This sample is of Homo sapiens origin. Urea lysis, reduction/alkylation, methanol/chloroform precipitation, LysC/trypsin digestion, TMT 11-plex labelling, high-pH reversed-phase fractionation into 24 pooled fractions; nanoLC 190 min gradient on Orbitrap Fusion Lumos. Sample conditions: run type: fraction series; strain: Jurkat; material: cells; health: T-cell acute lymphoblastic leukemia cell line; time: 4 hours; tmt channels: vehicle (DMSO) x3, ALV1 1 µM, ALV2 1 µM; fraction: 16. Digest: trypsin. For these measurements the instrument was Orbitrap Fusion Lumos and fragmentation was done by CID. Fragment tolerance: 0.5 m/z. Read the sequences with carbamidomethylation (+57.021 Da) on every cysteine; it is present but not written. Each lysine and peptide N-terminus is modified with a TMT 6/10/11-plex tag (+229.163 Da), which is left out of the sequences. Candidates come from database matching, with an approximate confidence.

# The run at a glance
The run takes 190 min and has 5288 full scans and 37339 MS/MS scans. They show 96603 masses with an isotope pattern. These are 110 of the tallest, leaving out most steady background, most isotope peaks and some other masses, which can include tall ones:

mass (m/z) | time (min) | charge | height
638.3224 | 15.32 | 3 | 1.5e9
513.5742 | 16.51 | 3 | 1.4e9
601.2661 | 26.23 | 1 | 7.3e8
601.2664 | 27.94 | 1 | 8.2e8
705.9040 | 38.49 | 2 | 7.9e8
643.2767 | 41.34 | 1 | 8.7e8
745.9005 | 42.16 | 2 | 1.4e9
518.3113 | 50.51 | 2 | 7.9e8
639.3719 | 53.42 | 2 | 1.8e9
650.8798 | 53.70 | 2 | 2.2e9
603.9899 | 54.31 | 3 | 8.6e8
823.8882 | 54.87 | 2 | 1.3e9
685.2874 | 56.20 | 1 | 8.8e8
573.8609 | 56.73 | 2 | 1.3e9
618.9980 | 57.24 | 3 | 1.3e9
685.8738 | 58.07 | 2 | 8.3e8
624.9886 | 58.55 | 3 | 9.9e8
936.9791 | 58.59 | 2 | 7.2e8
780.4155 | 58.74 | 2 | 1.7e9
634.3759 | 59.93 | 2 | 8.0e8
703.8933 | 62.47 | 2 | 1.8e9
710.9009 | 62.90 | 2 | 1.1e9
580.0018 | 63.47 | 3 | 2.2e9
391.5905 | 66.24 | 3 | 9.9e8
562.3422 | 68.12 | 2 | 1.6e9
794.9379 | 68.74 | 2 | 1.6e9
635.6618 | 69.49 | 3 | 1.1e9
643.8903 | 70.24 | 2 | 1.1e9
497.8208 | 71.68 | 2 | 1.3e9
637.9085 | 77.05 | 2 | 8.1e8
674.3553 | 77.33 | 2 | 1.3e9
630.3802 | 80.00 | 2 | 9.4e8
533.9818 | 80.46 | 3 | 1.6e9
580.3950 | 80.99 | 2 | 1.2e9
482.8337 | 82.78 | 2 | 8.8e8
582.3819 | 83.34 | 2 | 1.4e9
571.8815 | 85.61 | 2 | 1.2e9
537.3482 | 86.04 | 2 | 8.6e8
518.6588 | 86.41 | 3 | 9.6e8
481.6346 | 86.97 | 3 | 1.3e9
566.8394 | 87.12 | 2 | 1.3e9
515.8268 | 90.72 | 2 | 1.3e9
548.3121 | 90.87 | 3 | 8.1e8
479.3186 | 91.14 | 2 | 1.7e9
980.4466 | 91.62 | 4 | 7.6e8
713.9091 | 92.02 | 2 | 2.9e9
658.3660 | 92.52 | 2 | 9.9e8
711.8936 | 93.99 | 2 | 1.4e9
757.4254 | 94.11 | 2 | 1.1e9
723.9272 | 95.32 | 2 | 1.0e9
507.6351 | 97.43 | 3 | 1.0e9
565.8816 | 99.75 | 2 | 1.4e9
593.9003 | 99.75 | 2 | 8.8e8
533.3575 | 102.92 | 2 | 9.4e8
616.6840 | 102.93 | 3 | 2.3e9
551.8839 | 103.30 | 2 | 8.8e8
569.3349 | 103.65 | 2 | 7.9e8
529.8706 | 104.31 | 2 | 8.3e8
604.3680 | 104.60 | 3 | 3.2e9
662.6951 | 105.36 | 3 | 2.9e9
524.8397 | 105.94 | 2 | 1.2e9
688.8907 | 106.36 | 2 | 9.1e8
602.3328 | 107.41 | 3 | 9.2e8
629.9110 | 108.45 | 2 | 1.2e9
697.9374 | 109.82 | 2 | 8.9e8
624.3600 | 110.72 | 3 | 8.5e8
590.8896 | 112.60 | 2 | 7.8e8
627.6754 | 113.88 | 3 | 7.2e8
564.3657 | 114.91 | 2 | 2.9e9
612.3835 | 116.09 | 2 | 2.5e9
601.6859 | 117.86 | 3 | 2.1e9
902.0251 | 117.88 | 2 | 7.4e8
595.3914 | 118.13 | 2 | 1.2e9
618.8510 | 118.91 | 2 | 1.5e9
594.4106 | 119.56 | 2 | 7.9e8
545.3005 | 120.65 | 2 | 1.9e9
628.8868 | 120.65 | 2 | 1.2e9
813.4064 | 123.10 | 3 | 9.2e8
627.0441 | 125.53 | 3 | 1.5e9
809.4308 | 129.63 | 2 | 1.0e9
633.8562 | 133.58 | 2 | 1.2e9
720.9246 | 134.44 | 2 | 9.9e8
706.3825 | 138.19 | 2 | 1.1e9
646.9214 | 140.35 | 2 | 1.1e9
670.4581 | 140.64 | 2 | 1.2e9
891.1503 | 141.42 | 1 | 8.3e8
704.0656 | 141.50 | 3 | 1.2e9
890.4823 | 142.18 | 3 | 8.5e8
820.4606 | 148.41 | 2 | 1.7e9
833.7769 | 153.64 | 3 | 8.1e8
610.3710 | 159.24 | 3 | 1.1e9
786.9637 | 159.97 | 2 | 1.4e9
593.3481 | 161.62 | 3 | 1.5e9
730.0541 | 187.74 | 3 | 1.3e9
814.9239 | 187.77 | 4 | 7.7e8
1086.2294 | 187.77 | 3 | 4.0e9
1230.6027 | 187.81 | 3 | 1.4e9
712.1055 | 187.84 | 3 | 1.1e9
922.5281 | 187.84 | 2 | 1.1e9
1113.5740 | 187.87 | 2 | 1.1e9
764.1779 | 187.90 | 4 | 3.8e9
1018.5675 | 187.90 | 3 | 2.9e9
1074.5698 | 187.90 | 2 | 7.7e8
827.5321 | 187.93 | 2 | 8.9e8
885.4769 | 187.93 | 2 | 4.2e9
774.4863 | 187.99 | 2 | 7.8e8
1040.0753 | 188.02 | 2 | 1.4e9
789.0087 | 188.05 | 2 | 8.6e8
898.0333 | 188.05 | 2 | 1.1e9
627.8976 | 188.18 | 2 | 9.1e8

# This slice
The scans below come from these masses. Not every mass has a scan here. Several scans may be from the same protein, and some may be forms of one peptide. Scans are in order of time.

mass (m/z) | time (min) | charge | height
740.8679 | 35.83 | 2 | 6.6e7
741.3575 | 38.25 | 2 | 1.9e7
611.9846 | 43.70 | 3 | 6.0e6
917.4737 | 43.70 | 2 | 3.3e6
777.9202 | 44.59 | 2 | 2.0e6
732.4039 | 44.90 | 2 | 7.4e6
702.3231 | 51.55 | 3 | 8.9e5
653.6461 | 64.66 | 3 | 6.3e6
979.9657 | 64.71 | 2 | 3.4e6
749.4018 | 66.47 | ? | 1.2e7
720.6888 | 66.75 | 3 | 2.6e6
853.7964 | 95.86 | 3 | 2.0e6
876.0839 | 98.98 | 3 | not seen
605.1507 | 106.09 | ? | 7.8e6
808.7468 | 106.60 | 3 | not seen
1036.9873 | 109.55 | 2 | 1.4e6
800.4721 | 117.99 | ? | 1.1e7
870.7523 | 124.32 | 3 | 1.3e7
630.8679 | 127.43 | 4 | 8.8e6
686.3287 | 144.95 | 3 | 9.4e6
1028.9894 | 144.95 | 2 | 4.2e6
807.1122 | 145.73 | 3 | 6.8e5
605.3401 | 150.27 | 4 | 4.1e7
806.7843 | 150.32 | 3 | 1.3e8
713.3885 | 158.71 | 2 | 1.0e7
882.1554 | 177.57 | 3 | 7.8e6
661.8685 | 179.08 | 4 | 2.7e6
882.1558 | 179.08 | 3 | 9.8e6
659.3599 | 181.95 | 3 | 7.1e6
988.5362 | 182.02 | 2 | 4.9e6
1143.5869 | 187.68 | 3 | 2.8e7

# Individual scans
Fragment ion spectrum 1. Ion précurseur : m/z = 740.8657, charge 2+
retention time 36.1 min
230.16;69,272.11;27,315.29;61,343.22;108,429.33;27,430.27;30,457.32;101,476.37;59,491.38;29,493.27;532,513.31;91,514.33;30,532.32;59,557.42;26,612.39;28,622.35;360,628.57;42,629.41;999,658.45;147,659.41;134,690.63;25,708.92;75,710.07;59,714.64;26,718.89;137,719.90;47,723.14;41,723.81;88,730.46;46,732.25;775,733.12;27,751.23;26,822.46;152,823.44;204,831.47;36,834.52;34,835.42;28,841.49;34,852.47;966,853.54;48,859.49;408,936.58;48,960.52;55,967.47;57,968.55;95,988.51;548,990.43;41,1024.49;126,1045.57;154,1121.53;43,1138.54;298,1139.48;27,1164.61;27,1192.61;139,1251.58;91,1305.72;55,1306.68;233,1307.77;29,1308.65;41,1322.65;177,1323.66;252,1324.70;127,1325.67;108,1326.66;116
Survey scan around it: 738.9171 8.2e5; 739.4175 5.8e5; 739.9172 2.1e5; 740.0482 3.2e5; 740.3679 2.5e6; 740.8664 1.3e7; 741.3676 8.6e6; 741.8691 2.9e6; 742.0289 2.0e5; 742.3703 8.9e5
Labelled peaks: 493.27 y(4), 622.35 y(5), 852.47 y(7), 967.47 y(8), 1024.49 y(9), 1138.54 y(10), 343.22 b(1), 457.32 b(2), 514.33 b(3), 629.41 b(4), 730.46 b(5), 859.49 b(6), 988.51 b(7), 1045.57 b(8), 1192.61 b(9), 1306.68 b(10), 272.11 y(2)-NH3, 476.37 y(4)-NH3, 834.52 y(7)-H2O, 1121.53 y(10)-NH3, 612.39 b(4)-NH3, 841.49 b(6)-H2O, 315.29 a(1), 429.33 a(2), 831.47 a(6), 960.52 a(7), 1164.61 a(9), 732.25 precursor-H2O 2+, 853.54 y(7) isotope, 1139.48 y(10) isotope, 1307.77 b(10) isotope
First choice: LNGDTEEGFNR - 99%

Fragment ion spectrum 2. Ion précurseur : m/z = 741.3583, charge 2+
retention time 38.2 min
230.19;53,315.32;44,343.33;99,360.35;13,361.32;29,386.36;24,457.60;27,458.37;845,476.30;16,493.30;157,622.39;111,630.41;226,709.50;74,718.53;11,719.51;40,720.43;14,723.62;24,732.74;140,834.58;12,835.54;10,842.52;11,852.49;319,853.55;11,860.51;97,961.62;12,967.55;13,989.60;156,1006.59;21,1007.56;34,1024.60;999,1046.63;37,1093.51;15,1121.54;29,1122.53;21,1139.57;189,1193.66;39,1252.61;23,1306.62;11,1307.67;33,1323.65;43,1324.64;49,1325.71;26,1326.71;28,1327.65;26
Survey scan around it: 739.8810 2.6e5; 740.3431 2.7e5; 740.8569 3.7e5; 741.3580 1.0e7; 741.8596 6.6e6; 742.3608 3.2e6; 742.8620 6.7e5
Relative to scan 1, the neutral mass is about 0.99 Da heavier. Shared peaks include that scan's b(1), y(4), y(5), y(7), y(8) and y(9).
Labelled peaks: 493.30 y(4), 622.39 y(5), 852.49 y(7), 967.55 y(8), 1024.60 y(9), 1139.57 y(10), 343.33 b(1), 458.37 b(2), 630.41 b(4), 860.51 b(6), 989.60 b(7), 1046.63 b(8), 1193.66 b(9), 1307.67 b(10), 476.30 y(4)-NH3, 1006.59 y(9)-H2O, 1007.56 y(9)-NH3, 1121.54 y(10)-H2O, 842.52 b(6)-H2O, 315.32 a(1), 732.74 precursor-H2O 2+, 853.55 y(7) isotope
First choice: LN(deam)GDTEEGFNR - 99%

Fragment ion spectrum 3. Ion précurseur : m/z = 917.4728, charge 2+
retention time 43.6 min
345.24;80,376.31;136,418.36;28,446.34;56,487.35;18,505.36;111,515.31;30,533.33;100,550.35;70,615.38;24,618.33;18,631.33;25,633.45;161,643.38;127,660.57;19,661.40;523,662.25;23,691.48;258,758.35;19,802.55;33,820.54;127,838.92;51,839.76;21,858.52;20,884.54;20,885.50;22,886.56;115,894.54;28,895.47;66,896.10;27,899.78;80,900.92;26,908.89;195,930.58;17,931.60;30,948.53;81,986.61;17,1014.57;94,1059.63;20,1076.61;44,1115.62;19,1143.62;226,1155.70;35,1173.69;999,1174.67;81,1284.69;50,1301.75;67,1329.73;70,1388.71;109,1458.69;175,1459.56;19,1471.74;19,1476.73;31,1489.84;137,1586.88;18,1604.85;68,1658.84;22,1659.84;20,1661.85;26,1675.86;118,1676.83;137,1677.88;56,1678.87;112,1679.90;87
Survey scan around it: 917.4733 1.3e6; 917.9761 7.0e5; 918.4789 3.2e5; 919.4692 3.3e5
Labelled peaks: 376.31 y(1), 691.48 y(3), 820.54 y(4), 948.53 y(5), 1076.61 y(6), 1173.69 y(7), 1301.75 y(8), 1388.71 y(9), 1489.84 y(10), 345.24 b(1), 446.34 b(2), 533.33 b(3), 661.40 b(4), 758.35 b(5), 886.56 b(6), 1014.57 b(7), 1143.62 b(8), 1329.73 b(9), 1458.69 b(10), 487.35 y(2)-H2O, 802.55 y(4)-H2O, 930.58 y(5)-H2O, 931.60 y(5)-NH3, 1059.63 y(6)-NH3, 1155.70 y(7)-H2O, 1284.69 y(8)-NH3, 515.31 b(3)-H2O, 643.38 b(4)-H2O, 418.36 a(2), 633.45 a(4), 858.52 a(6), 505.36 y(2) or a(3), 662.25 b(4) isotope, 1174.67 y(7) isotope, 1459.56 b(10) isotope
First choice: DTSQPQQEWEK - 99%

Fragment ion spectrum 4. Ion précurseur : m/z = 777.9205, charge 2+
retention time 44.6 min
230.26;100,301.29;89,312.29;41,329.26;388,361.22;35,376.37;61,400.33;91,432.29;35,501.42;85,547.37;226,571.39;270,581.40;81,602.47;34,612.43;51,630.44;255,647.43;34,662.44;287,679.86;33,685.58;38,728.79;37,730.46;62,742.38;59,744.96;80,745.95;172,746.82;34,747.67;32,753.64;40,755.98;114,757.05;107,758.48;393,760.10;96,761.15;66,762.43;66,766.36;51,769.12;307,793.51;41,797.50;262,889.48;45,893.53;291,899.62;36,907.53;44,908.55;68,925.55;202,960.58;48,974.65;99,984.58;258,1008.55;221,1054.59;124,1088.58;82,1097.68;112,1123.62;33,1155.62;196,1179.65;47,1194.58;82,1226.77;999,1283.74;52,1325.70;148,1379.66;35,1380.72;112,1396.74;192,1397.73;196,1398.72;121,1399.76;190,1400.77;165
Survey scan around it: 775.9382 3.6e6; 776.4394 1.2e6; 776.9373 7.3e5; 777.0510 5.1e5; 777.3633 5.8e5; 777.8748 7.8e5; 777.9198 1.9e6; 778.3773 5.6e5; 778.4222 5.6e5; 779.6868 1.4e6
Labelled peaks: 571.39 y(5), 797.50 y(7), 925.55 y(8), 1054.59 y(9), 1155.62 y(10), 1226.77 y(11), 400.33 b(2), 501.42 b(3), 630.44 b(4), 758.48 b(5), 984.58 b(7), 1097.68 b(8), 1283.74 b(10), 1380.72 b(11), 312.29 y(3)-NH3, 907.53 y(8)-H2O, 908.55 y(8)-NH3, 612.43 b(4)-H2O, 301.29 a(1), 602.47 a(4), 730.46 a(5), 329.26 y(3) or b(1), 769.12 precursor-H2O 2+
First choice: VATEQPELEGPR - 99%

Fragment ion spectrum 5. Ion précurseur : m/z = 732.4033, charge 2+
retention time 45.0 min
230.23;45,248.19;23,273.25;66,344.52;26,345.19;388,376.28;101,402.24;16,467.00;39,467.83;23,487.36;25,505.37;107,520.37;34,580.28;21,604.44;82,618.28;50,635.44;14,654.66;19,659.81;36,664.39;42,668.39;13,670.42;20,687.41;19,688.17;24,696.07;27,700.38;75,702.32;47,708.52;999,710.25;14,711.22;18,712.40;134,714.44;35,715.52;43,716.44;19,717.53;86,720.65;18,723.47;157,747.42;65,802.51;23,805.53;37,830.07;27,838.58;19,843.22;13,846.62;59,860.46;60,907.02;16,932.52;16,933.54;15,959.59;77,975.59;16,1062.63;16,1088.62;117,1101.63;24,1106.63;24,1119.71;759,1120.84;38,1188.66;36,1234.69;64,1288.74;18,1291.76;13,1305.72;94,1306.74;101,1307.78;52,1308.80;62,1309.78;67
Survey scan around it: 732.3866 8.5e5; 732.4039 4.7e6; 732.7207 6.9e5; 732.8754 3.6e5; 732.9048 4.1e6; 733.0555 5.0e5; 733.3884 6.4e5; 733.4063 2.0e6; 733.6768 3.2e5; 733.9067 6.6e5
Labelled peaks: 376.28 y(1), 505.37 y(2), 604.44 y(3), 717.53 y(4), 846.62 y(5), 1119.71 y(8), 345.19 b(1), 402.24 b(2), 618.28 b(4), 747.42 b(5), 860.46 b(6), 959.59 b(7), 1088.62 b(8), 487.36 y(2)-H2O, 1101.63 y(8)-H2O, 723.47 precursor-H2O 2+, 1120.84 y(8) isotope
First choice: N(deam)GSEELVEK - 99%

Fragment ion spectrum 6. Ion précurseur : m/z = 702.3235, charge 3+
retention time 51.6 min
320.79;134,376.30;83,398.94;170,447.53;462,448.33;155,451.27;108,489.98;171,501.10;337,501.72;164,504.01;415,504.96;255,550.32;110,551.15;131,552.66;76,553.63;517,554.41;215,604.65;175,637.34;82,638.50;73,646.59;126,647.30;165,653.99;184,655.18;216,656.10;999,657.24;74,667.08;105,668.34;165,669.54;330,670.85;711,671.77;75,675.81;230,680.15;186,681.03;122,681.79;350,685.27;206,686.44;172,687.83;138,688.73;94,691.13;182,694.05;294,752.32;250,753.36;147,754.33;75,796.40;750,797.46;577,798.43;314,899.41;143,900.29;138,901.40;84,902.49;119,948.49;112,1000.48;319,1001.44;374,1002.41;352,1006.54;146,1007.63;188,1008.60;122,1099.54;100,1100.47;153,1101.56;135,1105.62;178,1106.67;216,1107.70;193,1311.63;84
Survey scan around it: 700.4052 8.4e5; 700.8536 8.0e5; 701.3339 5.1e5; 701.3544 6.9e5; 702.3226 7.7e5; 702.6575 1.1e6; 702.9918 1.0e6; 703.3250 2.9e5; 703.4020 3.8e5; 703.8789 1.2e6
Labelled peaks: 899.41 y(7), 1000.48 y(8), 501.10 y(8) 2+, 1099.54 y(9), 550.32 y(9) 2+, 655.18 y(11) 2+, 668.34 b(4), 796.40 b(5), 1006.54 b(7), 504.01 b(7) 2+, 1105.62 b(8), 553.63 b(8) 2+, 685.27 b(10) 2+
First choice: AM(ox)GYQPLVTM(diox)DDAMER - 70% or AM(ox)GYQPLVTMDDAM(diox)ER - 20%

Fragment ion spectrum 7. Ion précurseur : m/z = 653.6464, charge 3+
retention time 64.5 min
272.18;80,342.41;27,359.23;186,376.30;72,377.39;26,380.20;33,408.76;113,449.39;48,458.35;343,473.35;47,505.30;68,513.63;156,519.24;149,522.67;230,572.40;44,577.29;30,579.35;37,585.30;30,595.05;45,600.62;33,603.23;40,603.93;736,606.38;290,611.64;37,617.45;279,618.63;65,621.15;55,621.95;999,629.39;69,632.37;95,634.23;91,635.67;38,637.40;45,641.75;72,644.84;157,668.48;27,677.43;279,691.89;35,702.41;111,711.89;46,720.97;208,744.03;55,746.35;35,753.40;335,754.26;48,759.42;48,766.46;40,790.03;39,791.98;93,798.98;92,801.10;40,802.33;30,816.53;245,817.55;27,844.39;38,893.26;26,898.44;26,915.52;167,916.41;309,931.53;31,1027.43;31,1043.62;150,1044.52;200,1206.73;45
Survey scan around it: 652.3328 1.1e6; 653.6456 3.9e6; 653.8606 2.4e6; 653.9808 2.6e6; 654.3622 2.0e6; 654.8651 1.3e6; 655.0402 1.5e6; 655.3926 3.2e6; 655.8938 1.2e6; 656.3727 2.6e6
Labelled peaks: 272.18 y(2), 359.23 y(3), 519.24 y(4), 606.38 y(5), 753.40 y(6), 916.41 y(7), 1044.52 y(8), 572.40 y(9) 2+, 629.39 y(11) 2+, 702.41 b(5), 759.42 b(6), 816.53 b(7), 408.76 b(7) 2+, 915.52 b(8), 458.35 b(8) 2+, 1043.62 b(9), 1206.73 b(10), 603.93 b(10) 2+, 677.43 b(11) 2+, 720.97 b(12) 2+, 801.10 b(13) 2+, 844.39 b(14) 2+, 585.30 b(4)-H2O, 668.48 b(11)-H2O 2+, 711.89 b(12)-H2O 2+, 791.98 b(13)-H2O 2+, 522.67 y(8) 2+ or b(9) 2+, 754.26 y(6) isotope, 817.55 b(7) isotope
First choice: NDGSVGGVQYFSCSPR - 99%

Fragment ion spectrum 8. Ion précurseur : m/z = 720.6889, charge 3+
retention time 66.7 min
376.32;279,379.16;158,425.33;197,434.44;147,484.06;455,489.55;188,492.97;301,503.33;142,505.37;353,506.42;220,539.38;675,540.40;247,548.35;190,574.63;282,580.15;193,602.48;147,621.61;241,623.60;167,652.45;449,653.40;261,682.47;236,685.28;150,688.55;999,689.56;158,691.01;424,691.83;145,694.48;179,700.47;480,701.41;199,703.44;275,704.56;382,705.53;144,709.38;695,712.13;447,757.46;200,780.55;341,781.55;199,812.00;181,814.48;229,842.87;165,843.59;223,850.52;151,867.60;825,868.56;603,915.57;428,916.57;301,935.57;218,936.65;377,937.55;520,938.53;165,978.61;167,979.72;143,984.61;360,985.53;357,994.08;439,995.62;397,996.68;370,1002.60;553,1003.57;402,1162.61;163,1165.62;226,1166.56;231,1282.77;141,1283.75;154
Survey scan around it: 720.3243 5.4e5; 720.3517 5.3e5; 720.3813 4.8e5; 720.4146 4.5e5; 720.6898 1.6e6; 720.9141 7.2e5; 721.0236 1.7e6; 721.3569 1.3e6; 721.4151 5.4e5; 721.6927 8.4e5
Labelled peaks: 425.33 y(3), 539.38 y(4), 652.45 y(5), 780.55 y(6), 867.60 y(7), 434.44 y(7) 2+, 995.62 y(8), 580.15 y(9) 2+, 623.60 y(10) 2+, 700.47 b(3), 757.46 b(4), 814.48 b(5), 915.57 b(6), 1002.60 b(7), 1165.62 b(8), 691.01 b(10) 2+, 850.52 y(7)-NH3, 978.61 y(8)-NH3, 489.55 y(8)-H2O 2+, 682.47 b(3)-H2O, 984.61 b(15)-H2O 2+ or b(7)-H2O, 540.40 y(4) isotope, 701.41 b(3) isotope, 781.55 y(6) isotope, 916.57 b(6) isotope, 1003.57 b(7) isotope
First choice: CFYGGTSYQSQINHIR - 99%

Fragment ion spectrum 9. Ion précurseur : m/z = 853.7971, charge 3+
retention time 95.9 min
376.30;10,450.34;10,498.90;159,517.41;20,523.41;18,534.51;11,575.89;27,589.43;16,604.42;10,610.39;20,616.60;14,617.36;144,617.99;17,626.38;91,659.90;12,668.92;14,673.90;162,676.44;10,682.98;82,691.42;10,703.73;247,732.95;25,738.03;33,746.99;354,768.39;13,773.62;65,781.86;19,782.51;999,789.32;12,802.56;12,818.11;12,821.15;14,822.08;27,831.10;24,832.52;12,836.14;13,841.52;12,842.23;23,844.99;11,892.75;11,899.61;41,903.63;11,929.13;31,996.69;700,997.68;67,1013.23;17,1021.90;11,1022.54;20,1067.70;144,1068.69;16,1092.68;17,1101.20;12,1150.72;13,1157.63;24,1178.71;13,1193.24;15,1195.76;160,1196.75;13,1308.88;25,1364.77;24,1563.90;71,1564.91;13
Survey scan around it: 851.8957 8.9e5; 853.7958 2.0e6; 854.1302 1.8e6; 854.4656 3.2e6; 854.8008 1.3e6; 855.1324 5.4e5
Labelled peaks: 517.41 y(5), 899.61 y(9), 996.69 y(10), 498.90 y(10) 2+, 1067.70 y(11), 1195.76 y(12), 1308.88 y(13), 610.39 b(4), 575.89 b(9) 2+, 626.38 b(10) 2+, 1364.77 b(11), 682.98 b(11) 2+, 746.99 b(12) 2+, 1563.90 b(13), 782.51 b(13) 2+, 831.10 b(14) 2+, 929.13 b(16) 2+, 1157.63 b(21) 2+, 617.36 b(10)-H2O 2+, 673.90 b(11)-H2O 2+, 738.03 b(12)-H2O 2+, 773.62 b(13)-H2O 2+, 822.08 b(14)-H2O 2+, 997.68 y(10) isotope, 1068.69 y(11) isotope, 1196.75 y(12) isotope, 1564.91 b(13) isotope
First choice: GHVSPAEDQTIQAPPVSVSALAR - 99%

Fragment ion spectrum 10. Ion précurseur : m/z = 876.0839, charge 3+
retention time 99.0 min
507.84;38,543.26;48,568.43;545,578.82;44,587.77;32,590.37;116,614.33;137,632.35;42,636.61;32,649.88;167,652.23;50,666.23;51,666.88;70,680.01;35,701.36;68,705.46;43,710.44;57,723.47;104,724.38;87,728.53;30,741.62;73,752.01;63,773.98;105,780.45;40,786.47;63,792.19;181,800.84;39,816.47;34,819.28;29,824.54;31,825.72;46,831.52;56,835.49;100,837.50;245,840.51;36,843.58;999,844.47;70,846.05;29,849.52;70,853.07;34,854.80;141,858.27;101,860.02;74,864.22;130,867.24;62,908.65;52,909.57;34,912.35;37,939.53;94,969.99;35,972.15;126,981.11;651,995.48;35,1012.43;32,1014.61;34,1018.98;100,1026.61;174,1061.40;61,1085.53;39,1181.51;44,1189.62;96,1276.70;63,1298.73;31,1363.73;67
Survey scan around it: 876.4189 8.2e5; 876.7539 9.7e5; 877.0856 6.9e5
Labelled peaks: 652.23 y(5), 780.45 y(6), 837.50 y(7), 995.48 y(9), 1181.51 y(11), 728.53 b(6), 1014.61 b(10), 1085.53 b(11), 614.33 b(13) 2+, 1298.73 b(14), 649.88 b(14) 2+, 723.47 b(15) 2+, 752.01 b(16) 2+, 816.47 b(17) 2+, 860.02 b(18) 2+, 568.43 b(4)-H2O, 710.44 b(6)-H2O
First choice: GEAVAASGAAAAAAFGESAGQM(ox)SNER - 90%

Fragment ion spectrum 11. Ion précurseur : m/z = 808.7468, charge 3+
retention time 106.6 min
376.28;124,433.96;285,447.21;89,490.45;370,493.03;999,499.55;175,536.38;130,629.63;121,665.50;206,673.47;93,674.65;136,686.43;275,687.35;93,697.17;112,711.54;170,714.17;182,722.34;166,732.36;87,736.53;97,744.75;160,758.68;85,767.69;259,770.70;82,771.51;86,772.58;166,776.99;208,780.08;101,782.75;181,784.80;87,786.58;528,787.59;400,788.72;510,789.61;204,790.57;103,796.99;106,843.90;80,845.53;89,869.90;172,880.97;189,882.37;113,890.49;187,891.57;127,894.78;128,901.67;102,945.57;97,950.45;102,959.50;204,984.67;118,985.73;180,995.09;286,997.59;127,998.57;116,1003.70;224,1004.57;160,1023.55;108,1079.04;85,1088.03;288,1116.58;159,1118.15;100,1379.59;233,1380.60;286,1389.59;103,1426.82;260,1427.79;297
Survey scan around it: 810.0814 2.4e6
Labelled peaks: 732.36 y(7), 890.49 y(9), 665.50 y(12) 2+, 1426.82 y(13), 714.17 y(13) 2+, 770.70 y(14) 2+, 686.43 b(4), 997.59 b(7), 499.55 b(7) 2+, 629.63 b(9) 2+, 767.69 b(11) 2+, 882.37 b(14) 2+, 771.51 y(8)-H2O, 490.45 b(7)-H2O 2+, 758.68 b(11)-H2O 2+, 1003.70 y(10) or b(16) 2+, 687.35 b(4) isotope, 891.57 y(9) isotope
First choice: MTSHPTLPYYLTGAQDGSVR via the M+1 peak - 99%

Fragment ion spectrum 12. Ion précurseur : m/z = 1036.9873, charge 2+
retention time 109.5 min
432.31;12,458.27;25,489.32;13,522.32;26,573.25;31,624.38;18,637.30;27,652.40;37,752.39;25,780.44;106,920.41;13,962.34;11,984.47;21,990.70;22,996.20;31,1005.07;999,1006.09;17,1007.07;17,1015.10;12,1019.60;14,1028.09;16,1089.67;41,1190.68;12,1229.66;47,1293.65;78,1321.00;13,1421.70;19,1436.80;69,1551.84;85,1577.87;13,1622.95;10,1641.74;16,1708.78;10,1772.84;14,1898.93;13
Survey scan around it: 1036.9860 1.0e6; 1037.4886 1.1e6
Labelled peaks: 522.32 y(4), 637.30 y(5), 752.39 y(6), 984.47 y(8), 1293.65 y(11), 432.31 b(2), 489.32 b(3), 652.40 b(4), 780.44 b(5), 990.70 b(7), 1089.67 b(8), 1190.68 b(9), 1436.80 b(11), 1551.84 b(12), 1898.93 b(15)
First choice: AMGYQPLVTMDDAM(ox)ER - 99%

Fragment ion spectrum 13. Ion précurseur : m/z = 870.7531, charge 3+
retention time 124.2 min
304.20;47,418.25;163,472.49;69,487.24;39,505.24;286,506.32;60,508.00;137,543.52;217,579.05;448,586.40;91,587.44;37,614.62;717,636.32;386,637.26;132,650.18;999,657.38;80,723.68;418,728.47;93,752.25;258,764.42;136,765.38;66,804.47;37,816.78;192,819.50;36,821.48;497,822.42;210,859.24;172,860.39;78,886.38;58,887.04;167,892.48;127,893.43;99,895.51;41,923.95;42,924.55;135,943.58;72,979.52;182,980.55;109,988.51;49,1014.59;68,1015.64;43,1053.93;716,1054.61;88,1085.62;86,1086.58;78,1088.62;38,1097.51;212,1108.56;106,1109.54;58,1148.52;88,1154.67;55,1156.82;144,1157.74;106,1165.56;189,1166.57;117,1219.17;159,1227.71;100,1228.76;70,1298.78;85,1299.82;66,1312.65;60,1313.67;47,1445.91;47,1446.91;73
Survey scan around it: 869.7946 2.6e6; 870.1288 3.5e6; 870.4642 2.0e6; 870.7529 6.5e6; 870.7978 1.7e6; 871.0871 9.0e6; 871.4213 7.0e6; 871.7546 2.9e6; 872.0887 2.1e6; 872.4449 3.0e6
Relative to scan 10, this peptide measures about 15.99 Da lighter. The peaks in common include that scan's b(10), b(11), b(13) 2+, b(14), b(14) 2+, b(15) 2+, b(16) 2+ and b(17) 2+. Moved by the same mass: scan 10's y(5) to 636.32, y(6) to 764.42, y(7) to 821.48, y(9) to 979.52, y(11) to 1165.56.
Labelled peaks: 304.20 y(2), 418.25 y(3), 505.24 y(4), 636.32 y(5), 764.42 y(6), 821.48 y(7), 892.48 y(8), 979.52 y(9), 1108.56 y(10), 1165.56 y(11), 1312.65 y(12), 586.40 b(4), 657.38 b(5), 728.47 b(6), 943.58 b(9), 1014.59 b(10), 508.00 b(10) 2+, 1085.62 b(11), 543.52 b(11) 2+, 1156.82 b(12), 579.05 b(12) 2+, 1227.71 b(13), 614.62 b(13) 2+, 1298.78 b(14), 650.18 b(14) 2+, 1445.91 b(15), 723.68 b(15) 2+, 752.25 b(16) 2+, 816.78 b(17) 2+, 895.51 b(19) 2+, 923.95 b(20) 2+, 1053.93 b(22) 2+, 804.47 y(7)-NH3, 1148.52 y(11)-NH3, 506.32 y(4) isotope, 587.44 b(4) isotope, 637.26 y(5) isotope, 765.38 y(6) isotope, 822.42 y(7) isotope, 980.55 y(9) isotope, 1015.64 b(10) isotope, 1109.54 y(10) isotope, 1157.74 b(12) isotope, 1166.57 y(11) isotope, 1228.76 b(13) isotope, 1299.82 b(14) isotope, 1313.67 y(12) isotope
First choice: GEAVAASGAAAAAAFGESAGQMSNER - 99%

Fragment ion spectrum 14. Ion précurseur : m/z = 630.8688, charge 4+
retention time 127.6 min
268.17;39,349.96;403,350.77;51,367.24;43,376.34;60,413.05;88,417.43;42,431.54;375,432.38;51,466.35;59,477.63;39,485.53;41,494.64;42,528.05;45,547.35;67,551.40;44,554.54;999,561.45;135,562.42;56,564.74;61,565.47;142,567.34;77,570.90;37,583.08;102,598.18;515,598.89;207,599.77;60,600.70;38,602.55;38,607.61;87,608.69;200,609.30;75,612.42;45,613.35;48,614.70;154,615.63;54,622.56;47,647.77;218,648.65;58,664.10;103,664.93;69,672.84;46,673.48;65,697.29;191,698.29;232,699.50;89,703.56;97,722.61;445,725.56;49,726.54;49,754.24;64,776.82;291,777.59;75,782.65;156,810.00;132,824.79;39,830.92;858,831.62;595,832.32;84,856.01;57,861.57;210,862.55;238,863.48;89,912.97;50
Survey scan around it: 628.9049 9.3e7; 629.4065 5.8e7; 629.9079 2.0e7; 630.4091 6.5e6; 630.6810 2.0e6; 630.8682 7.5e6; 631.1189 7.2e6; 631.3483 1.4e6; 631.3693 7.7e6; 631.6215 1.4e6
Labelled peaks: 376.34 y(1), 598.18 y(8) 2+, 647.77 y(9) 2+, 697.29 y(10) 2+, 830.92 y(13) 2+, 608.69 y(14) 3+, 561.45 b(3), 698.29 b(4), 349.96 b(4) 2+, 861.57 b(5), 431.54 b(5) 2+, 614.70 b(9) 2+, 664.10 b(10) 2+, 776.82 b(12) 2+, 726.54 y(4)-H2O, 703.56 b(11)-H2O 2+, 562.42 b(3) isotope
First choice: AFLHYPGLVVPQPQRPDK - 98%

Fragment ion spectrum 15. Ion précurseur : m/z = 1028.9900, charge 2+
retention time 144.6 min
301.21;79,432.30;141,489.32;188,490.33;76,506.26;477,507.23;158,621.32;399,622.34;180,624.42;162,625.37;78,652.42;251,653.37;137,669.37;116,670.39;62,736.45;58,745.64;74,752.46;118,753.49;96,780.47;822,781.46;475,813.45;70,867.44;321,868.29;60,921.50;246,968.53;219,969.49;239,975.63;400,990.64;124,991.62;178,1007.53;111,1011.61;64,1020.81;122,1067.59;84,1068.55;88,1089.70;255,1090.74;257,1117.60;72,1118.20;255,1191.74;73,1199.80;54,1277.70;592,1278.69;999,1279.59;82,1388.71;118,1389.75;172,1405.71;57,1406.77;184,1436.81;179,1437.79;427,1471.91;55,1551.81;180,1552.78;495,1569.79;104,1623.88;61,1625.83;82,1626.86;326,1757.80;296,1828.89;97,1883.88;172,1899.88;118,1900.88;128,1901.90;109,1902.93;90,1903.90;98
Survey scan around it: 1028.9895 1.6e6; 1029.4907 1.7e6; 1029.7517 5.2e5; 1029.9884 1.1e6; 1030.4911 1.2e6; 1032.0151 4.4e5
Compared with scan 12, this peptide measures about 15.99 Da lighter. Recurring here: scan 12's b(2), b(3), b(4), b(5), b(7), b(8), b(11) and b(12). Shifted by that mass: that scan's y(4) to 506.26, y(5) to 621.32, y(6) to 736.45, y(8) to 968.53, y(11) to 1277.70.
Labelled peaks: 506.26 y(4), 621.32 y(5), 736.45 y(6), 867.44 y(7), 968.53 y(8), 1067.59 y(9), 1277.70 y(11), 1405.71 y(12), 1625.83 y(14), 813.45 y(14) 2+, 301.21 b(1), 432.30 b(2), 489.32 b(3), 652.42 b(4), 780.47 b(5), 990.64 b(7), 1089.70 b(8), 1436.81 b(11), 1551.81 b(12), 1388.71 y(12)-NH3, 624.42 a(4), 752.46 a(5), 490.33 b(3) isotope, 507.23 y(4) isotope, 622.34 y(5) isotope, 653.37 b(4) isotope, 781.46 b(5) isotope, 868.29 y(7) isotope
First choice: AMGYQPLVTMDDAMER - 99%

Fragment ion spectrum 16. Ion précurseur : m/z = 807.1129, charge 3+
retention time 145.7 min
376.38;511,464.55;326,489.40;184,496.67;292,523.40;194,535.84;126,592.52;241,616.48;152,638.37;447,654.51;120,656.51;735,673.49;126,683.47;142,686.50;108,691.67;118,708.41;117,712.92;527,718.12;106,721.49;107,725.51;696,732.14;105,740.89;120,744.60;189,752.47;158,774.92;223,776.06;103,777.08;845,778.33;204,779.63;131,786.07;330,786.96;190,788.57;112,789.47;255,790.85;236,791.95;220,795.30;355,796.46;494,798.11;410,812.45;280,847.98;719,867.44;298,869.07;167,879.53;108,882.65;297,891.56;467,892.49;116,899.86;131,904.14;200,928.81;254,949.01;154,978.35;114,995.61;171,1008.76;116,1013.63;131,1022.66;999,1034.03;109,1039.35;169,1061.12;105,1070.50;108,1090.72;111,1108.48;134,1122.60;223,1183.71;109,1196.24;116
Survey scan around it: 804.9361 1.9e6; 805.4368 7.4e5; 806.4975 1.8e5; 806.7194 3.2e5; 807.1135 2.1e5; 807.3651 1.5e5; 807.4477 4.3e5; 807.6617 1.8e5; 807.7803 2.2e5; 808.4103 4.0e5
Labelled peaks: 376.38 y(1), 523.40 y(2), 638.37 y(3), 725.51 y(4), 796.46 y(5), 867.44 y(6), 995.61 y(7), 1108.48 y(8), 1039.35 y(16) 2+, 708.41 b(4), 1070.50 b(7), 535.84 b(7) 2+, 1183.71 b(8), 592.52 b(8) 2+, 656.51 b(9) 2+, 712.92 b(10) 2+, 777.08 b(11) 2+, 847.98 b(13) 2+, 891.56 b(14) 2+, 949.01 b(15) 2+, 1022.66 b(16) 2+, 882.65 b(14)-H2O 2+
First choice: IHPMAYQLQLQAASN(deam)FK - 99%

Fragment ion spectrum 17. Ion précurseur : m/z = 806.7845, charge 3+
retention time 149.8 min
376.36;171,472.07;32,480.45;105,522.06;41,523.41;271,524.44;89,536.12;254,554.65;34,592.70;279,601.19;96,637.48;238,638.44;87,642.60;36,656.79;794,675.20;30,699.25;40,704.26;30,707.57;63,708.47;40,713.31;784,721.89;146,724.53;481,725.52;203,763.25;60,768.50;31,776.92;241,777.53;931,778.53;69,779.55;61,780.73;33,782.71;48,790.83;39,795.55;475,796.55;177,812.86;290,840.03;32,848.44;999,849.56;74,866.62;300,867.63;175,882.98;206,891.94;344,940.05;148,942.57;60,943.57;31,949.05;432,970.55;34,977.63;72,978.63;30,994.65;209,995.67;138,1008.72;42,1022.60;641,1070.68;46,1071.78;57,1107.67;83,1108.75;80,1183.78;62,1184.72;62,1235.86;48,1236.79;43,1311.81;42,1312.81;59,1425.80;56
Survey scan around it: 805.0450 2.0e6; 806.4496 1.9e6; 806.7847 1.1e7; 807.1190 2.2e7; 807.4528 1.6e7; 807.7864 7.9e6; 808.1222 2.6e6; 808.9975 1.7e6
Against scan 16, the neutral mass is about 0.99 Da lighter. Shared peaks include that scan's b(8) 2+, b(9) 2+, b(10) 2+, b(11) 2+, b(13) 2+, b(14) 2+, y(1) and y(2).
Labelled peaks: 376.36 y(1), 523.41 y(2), 637.48 y(3), 724.53 y(4), 795.55 y(5), 866.62 y(6), 994.65 y(7), 1107.67 y(8), 554.65 y(8) 2+, 1235.86 y(9), 675.20 y(10) 2+, 480.45 b(2), 779.55 b(5), 942.57 b(6), 472.07 b(6) 2+, 1070.68 b(7), 536.12 b(7) 2+, 1183.78 b(8), 592.70 b(8) 2+, 1311.81 b(9), 656.79 b(9) 2+, 713.31 b(10) 2+, 776.92 b(11) 2+, 812.86 b(12) 2+, 848.44 b(13) 2+, 891.94 b(14) 2+, 707.57 y(4)-NH3, 977.63 y(7)-NH3, 524.44 y(2) isotope, 638.44 y(3) isotope, 725.52 y(4) isotope, 780.73 b(5) isotope, 796.55 y(5) isotope, 867.63 y(6) isotope, 943.57 b(6) isotope, 978.63 y(7)-NH3 isotope, 995.67 y(7) isotope, 1236.79 y(9) isotope
First choice: IHPMAYQLQLQAASNFK - 99%

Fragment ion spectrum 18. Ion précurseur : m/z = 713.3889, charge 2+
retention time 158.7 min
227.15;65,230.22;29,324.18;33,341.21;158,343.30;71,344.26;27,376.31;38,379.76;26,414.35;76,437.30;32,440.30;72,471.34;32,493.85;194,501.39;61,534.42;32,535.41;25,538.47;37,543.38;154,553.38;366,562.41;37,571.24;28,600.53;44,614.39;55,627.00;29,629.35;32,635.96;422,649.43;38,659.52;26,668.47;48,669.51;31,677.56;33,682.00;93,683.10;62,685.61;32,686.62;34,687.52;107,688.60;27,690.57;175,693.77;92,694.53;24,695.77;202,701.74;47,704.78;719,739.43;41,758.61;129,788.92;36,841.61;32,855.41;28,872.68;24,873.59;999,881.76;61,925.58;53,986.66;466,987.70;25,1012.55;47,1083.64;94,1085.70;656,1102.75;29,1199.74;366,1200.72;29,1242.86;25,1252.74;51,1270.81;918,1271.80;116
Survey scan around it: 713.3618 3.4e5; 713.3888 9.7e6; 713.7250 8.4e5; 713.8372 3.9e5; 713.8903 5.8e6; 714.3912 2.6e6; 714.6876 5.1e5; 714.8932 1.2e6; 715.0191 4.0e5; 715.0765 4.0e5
Labelled peaks: 227.15 y(2), 341.21 y(3), 440.30 y(4), 553.38 y(5), 668.47 y(6), 739.43 y(7), 925.58 y(8), 1012.55 y(9), 1083.64 y(10), 343.30 b(1), 414.35 b(2), 501.39 b(3), 687.52 b(4), 758.61 b(5), 873.59 b(6), 986.66 b(7), 1085.70 b(8), 1199.74 b(9), 1270.81 b(10), 324.18 y(3)-NH3, 1252.74 b(10)-H2O, 659.52 a(4), 704.78 precursor-H2O 2+, 688.60 b(4) isotope, 987.70 b(7) isotope, 1200.72 b(9) isotope, 1271.80 b(10) isotope
First choice: IASWADLVNAH - 99%

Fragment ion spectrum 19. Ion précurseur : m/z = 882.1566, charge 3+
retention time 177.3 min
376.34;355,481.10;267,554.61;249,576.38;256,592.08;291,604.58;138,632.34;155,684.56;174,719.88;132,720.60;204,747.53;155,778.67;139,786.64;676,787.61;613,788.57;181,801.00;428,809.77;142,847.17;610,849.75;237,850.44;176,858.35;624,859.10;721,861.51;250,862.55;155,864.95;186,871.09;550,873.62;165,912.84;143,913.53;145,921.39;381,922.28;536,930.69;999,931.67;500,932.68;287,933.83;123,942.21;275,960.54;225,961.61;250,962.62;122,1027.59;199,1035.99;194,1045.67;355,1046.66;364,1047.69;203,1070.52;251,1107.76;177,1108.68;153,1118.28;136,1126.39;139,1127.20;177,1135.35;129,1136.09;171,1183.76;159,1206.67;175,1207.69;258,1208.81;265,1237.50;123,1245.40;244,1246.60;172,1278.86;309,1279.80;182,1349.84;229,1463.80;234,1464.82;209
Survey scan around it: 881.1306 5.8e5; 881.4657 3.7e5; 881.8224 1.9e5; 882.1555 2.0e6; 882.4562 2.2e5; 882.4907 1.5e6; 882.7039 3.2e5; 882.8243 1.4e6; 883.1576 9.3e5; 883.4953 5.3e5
Labelled peaks: 376.34 y(1), 576.38 y(3), 786.64 y(5), 873.62 y(6), 930.69 y(7), 1045.67 y(8), 592.08 y(9) 2+, 684.56 y(11) 2+, 719.88 y(12) 2+, 747.53 b(4), 861.51 b(5), 960.54 b(6), 1107.76 b(7), 1206.67 b(8), 858.35 b(13) 2+, 1135.35 b(19) 2+, 862.55 b(5) isotope, 931.67 y(7) isotope, 1108.68 b(7) isotope
First choice: FIQENVFVAANHN(deam)GSPLSIK - 90%

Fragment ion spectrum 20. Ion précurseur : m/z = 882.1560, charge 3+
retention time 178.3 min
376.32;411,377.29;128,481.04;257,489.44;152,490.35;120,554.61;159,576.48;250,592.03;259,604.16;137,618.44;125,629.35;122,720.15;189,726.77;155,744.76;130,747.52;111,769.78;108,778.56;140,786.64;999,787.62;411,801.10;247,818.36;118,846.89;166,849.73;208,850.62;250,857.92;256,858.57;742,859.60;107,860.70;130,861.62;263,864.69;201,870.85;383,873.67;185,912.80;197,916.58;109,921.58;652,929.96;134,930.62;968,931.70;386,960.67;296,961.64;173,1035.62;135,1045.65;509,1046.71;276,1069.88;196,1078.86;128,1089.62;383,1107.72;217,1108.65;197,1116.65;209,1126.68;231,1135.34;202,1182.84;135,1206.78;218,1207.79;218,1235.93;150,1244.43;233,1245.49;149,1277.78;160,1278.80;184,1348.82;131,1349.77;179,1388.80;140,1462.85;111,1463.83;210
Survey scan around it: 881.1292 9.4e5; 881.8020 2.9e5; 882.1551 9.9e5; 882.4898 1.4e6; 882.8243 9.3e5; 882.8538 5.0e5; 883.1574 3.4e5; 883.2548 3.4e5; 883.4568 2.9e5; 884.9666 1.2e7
Same precursor as scan 19. The peaks in common include that scan's y(1), y(3), y(5), y(6), y(7), y(8), y(9) 2+ and y(12) 2+.
Labelled peaks: 376.32 y(1), 489.44 y(2), 576.48 y(3), 786.64 y(5), 873.67 y(6), 930.62 y(7), 1045.65 y(8), 1182.84 y(9), 592.03 y(9) 2+, 720.15 y(12) 2+, 769.78 y(13) 2+, 618.44 b(3), 747.52 b(4), 861.62 b(5), 960.67 b(6), 1107.72 b(7), 1206.78 b(8), 1277.78 b(9), 1348.82 b(10), 1462.85 b(11), 857.92 b(13) 2+, 929.96 b(15) 2+, 1078.86 b(18) 2+, 1135.34 b(19) 2+, 1278.80 y(10)-H2O, 1089.62 b(7)-H2O, 787.62 y(5) isotope, 931.70 y(7) isotope, 961.64 b(6) isotope, 1046.71 y(8) isotope
First choice: FIQENVFVAANHN(deam)GSPLSIK - 99%

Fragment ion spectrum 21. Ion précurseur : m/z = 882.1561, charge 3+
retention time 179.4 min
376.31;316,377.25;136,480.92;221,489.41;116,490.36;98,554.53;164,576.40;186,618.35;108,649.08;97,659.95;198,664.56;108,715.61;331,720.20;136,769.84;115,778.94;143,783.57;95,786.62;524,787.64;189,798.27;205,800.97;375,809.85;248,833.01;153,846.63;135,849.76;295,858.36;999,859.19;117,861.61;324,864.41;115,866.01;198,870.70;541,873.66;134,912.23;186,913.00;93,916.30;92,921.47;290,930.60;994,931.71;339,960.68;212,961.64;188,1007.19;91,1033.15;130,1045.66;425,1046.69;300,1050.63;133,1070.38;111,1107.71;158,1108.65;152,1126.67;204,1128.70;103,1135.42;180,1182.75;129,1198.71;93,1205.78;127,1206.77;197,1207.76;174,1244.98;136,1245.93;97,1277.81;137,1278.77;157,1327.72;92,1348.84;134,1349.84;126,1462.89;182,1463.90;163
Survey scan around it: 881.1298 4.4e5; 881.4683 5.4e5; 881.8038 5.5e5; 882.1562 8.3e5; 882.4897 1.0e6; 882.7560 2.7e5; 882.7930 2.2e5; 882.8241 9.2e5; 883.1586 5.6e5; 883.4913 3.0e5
The same precursor as scan 20. The peaks in common include that scan's y(2), y(3), y(5), y(6), y(7), y(8), y(9) and y(12) 2+.
Labelled peaks: 376.31 y(1), 489.41 y(2), 576.40 y(3), 786.62 y(5), 873.66 y(6), 930.60 y(7), 1045.66 y(8), 1182.75 y(9), 649.08 y(10) 2+, 720.20 y(12) 2+, 618.35 b(3), 861.61 b(5), 960.68 b(6), 1107.71 b(7), 1206.77 b(8), 1277.81 b(9), 1348.84 b(10), 1462.89 b(11), 858.36 b(13) 2+, 1135.42 b(19) 2+, 1278.77 y(10)-H2O, 787.64 y(5) isotope, 931.71 y(7) isotope, 1046.69 y(8) isotope, 1207.76 b(8) isotope, 1349.84 b(10) isotope, 1463.90 b(11) isotope
First choice: FIQENVFVAANHN(deam)GSPLSIK - 98%

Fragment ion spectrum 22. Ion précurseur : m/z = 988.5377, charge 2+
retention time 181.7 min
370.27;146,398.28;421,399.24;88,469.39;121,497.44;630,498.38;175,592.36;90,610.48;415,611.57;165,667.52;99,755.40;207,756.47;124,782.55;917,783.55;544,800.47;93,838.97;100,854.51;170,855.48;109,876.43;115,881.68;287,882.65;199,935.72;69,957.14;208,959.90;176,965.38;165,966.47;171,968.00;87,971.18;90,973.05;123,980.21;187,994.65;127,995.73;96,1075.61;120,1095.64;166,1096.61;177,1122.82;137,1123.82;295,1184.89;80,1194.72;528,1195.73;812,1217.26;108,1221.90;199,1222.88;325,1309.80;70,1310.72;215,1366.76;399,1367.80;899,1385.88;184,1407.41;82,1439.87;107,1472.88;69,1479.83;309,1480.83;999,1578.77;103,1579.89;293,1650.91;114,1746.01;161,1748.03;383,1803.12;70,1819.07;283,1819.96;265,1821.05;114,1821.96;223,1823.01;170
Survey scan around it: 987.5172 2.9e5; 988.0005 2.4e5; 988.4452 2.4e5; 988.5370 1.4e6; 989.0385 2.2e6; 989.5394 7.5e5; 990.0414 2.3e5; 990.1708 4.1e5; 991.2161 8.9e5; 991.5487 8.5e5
Labelled peaks: 592.36 y(6), 755.40 y(7), 854.51 y(8), 1095.64 y(10), 1194.72 y(11), 1309.80 y(12), 1366.76 y(13), 1479.83 y(14), 1578.77 y(15), 398.28 b(2), 497.44 b(3), 610.48 b(4), 667.52 b(5), 782.55 b(6), 881.68 b(7), 994.65 b(8), 1122.82 b(9), 1221.90 b(10), 370.27 a(2), 469.39 a(3), 399.24 b(2) isotope, 498.38 b(3) isotope, 611.57 b(4) isotope, 756.47 y(7) isotope, 783.55 b(6) isotope, 855.48 y(8) isotope, 882.65 b(7) isotope, 995.73 b(8) isotope
First choice: PAVIGDVLQVYSGSEGR - 99%

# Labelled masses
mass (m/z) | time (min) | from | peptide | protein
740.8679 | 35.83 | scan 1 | LNGDTEEGFNR | DDX50
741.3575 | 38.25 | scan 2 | LN(deam)GDTEEGFNR | DDX50
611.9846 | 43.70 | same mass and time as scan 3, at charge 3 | DTSQPQQEWEK | FKBPL
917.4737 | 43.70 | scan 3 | DTSQPQQEWEK | FKBPL
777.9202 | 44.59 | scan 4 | VATEQPELEGPR | DDX21
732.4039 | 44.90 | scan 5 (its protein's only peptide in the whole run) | N(deam)GSEELVEK | ILKAP (rests on one peptide)
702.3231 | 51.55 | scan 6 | AM(ox)GYQPLVTM(diox)DDAMER (site uncertain) | NSDHL
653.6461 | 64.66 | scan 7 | NDGSVGGVQYFSCSPR | CLIP4
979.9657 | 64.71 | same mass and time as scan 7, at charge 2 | NDGSVGGVQYFSCSPR | CLIP4
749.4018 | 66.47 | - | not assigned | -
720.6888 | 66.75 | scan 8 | CFYGGTSYQSQINHIR | DDX50
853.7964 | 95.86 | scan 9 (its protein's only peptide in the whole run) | GHVSPAEDQTIQAPPVSVSALAR | RUBCN (rests on one peptide)
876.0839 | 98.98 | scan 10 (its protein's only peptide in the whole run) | GEAVAASGAAAAAAFGESAGQM(ox)SNER | FAM177A1 (rests on one peptide)
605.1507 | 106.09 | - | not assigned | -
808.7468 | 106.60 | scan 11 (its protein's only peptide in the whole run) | MTSHPTLPYYLTGAQDGSVR via the M+1 peak | DMXL1 (rests on one peptide)
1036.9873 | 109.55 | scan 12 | AMGYQPLVTMDDAM(ox)ER | NSDHL
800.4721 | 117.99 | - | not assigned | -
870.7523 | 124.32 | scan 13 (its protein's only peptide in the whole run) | GEAVAASGAAAAAAFGESAGQMSNER | FAM177A1 (rests on one peptide)
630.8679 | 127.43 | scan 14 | AFLHYPGLVVPQPQRPDK | ERF
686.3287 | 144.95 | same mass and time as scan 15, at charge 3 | AMGYQPLVTMDDAMER | NSDHL
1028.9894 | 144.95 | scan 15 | AMGYQPLVTMDDAMER | NSDHL
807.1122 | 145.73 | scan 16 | IHPMAYQLQLQAASN(deam)FK | CSNK2B
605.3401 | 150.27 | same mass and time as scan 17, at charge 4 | IHPMAYQLQLQAASNFK | CSNK2B
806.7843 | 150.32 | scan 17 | IHPMAYQLQLQAASNFK | CSNK2B
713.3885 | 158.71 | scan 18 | IASWADLVNAH | UMPS
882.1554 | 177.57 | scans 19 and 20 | FIQENVFVAANHN(deam)GSPLSIK | UMPS
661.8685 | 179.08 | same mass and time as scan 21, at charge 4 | FIQENVFVAANHN(deam)GSPLSIK | UMPS
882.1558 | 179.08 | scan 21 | FIQENVFVAANHN(deam)GSPLSIK | UMPS
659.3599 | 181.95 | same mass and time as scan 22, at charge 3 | PAVIGDVLQVYSGSEGR | DDX50
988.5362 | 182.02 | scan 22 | PAVIGDVLQVYSGSEGR | DDX50
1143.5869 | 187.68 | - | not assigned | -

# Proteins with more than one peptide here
- Scans 1, 2, 8 and 22: 3 peptides of ATP-dependent RNA helicase DDX50 (DDX50, Q9BQ39). These scans cover residues 70-80, 242-257 and 375-391 of its 737 residues.
- Scans 18, 19, 20 and 21: 2 peptides of Uridine 5'-monophosphate synthase (UMPS, P11172). These scans cover residues 200-219 and 333-343 of its 480 residues.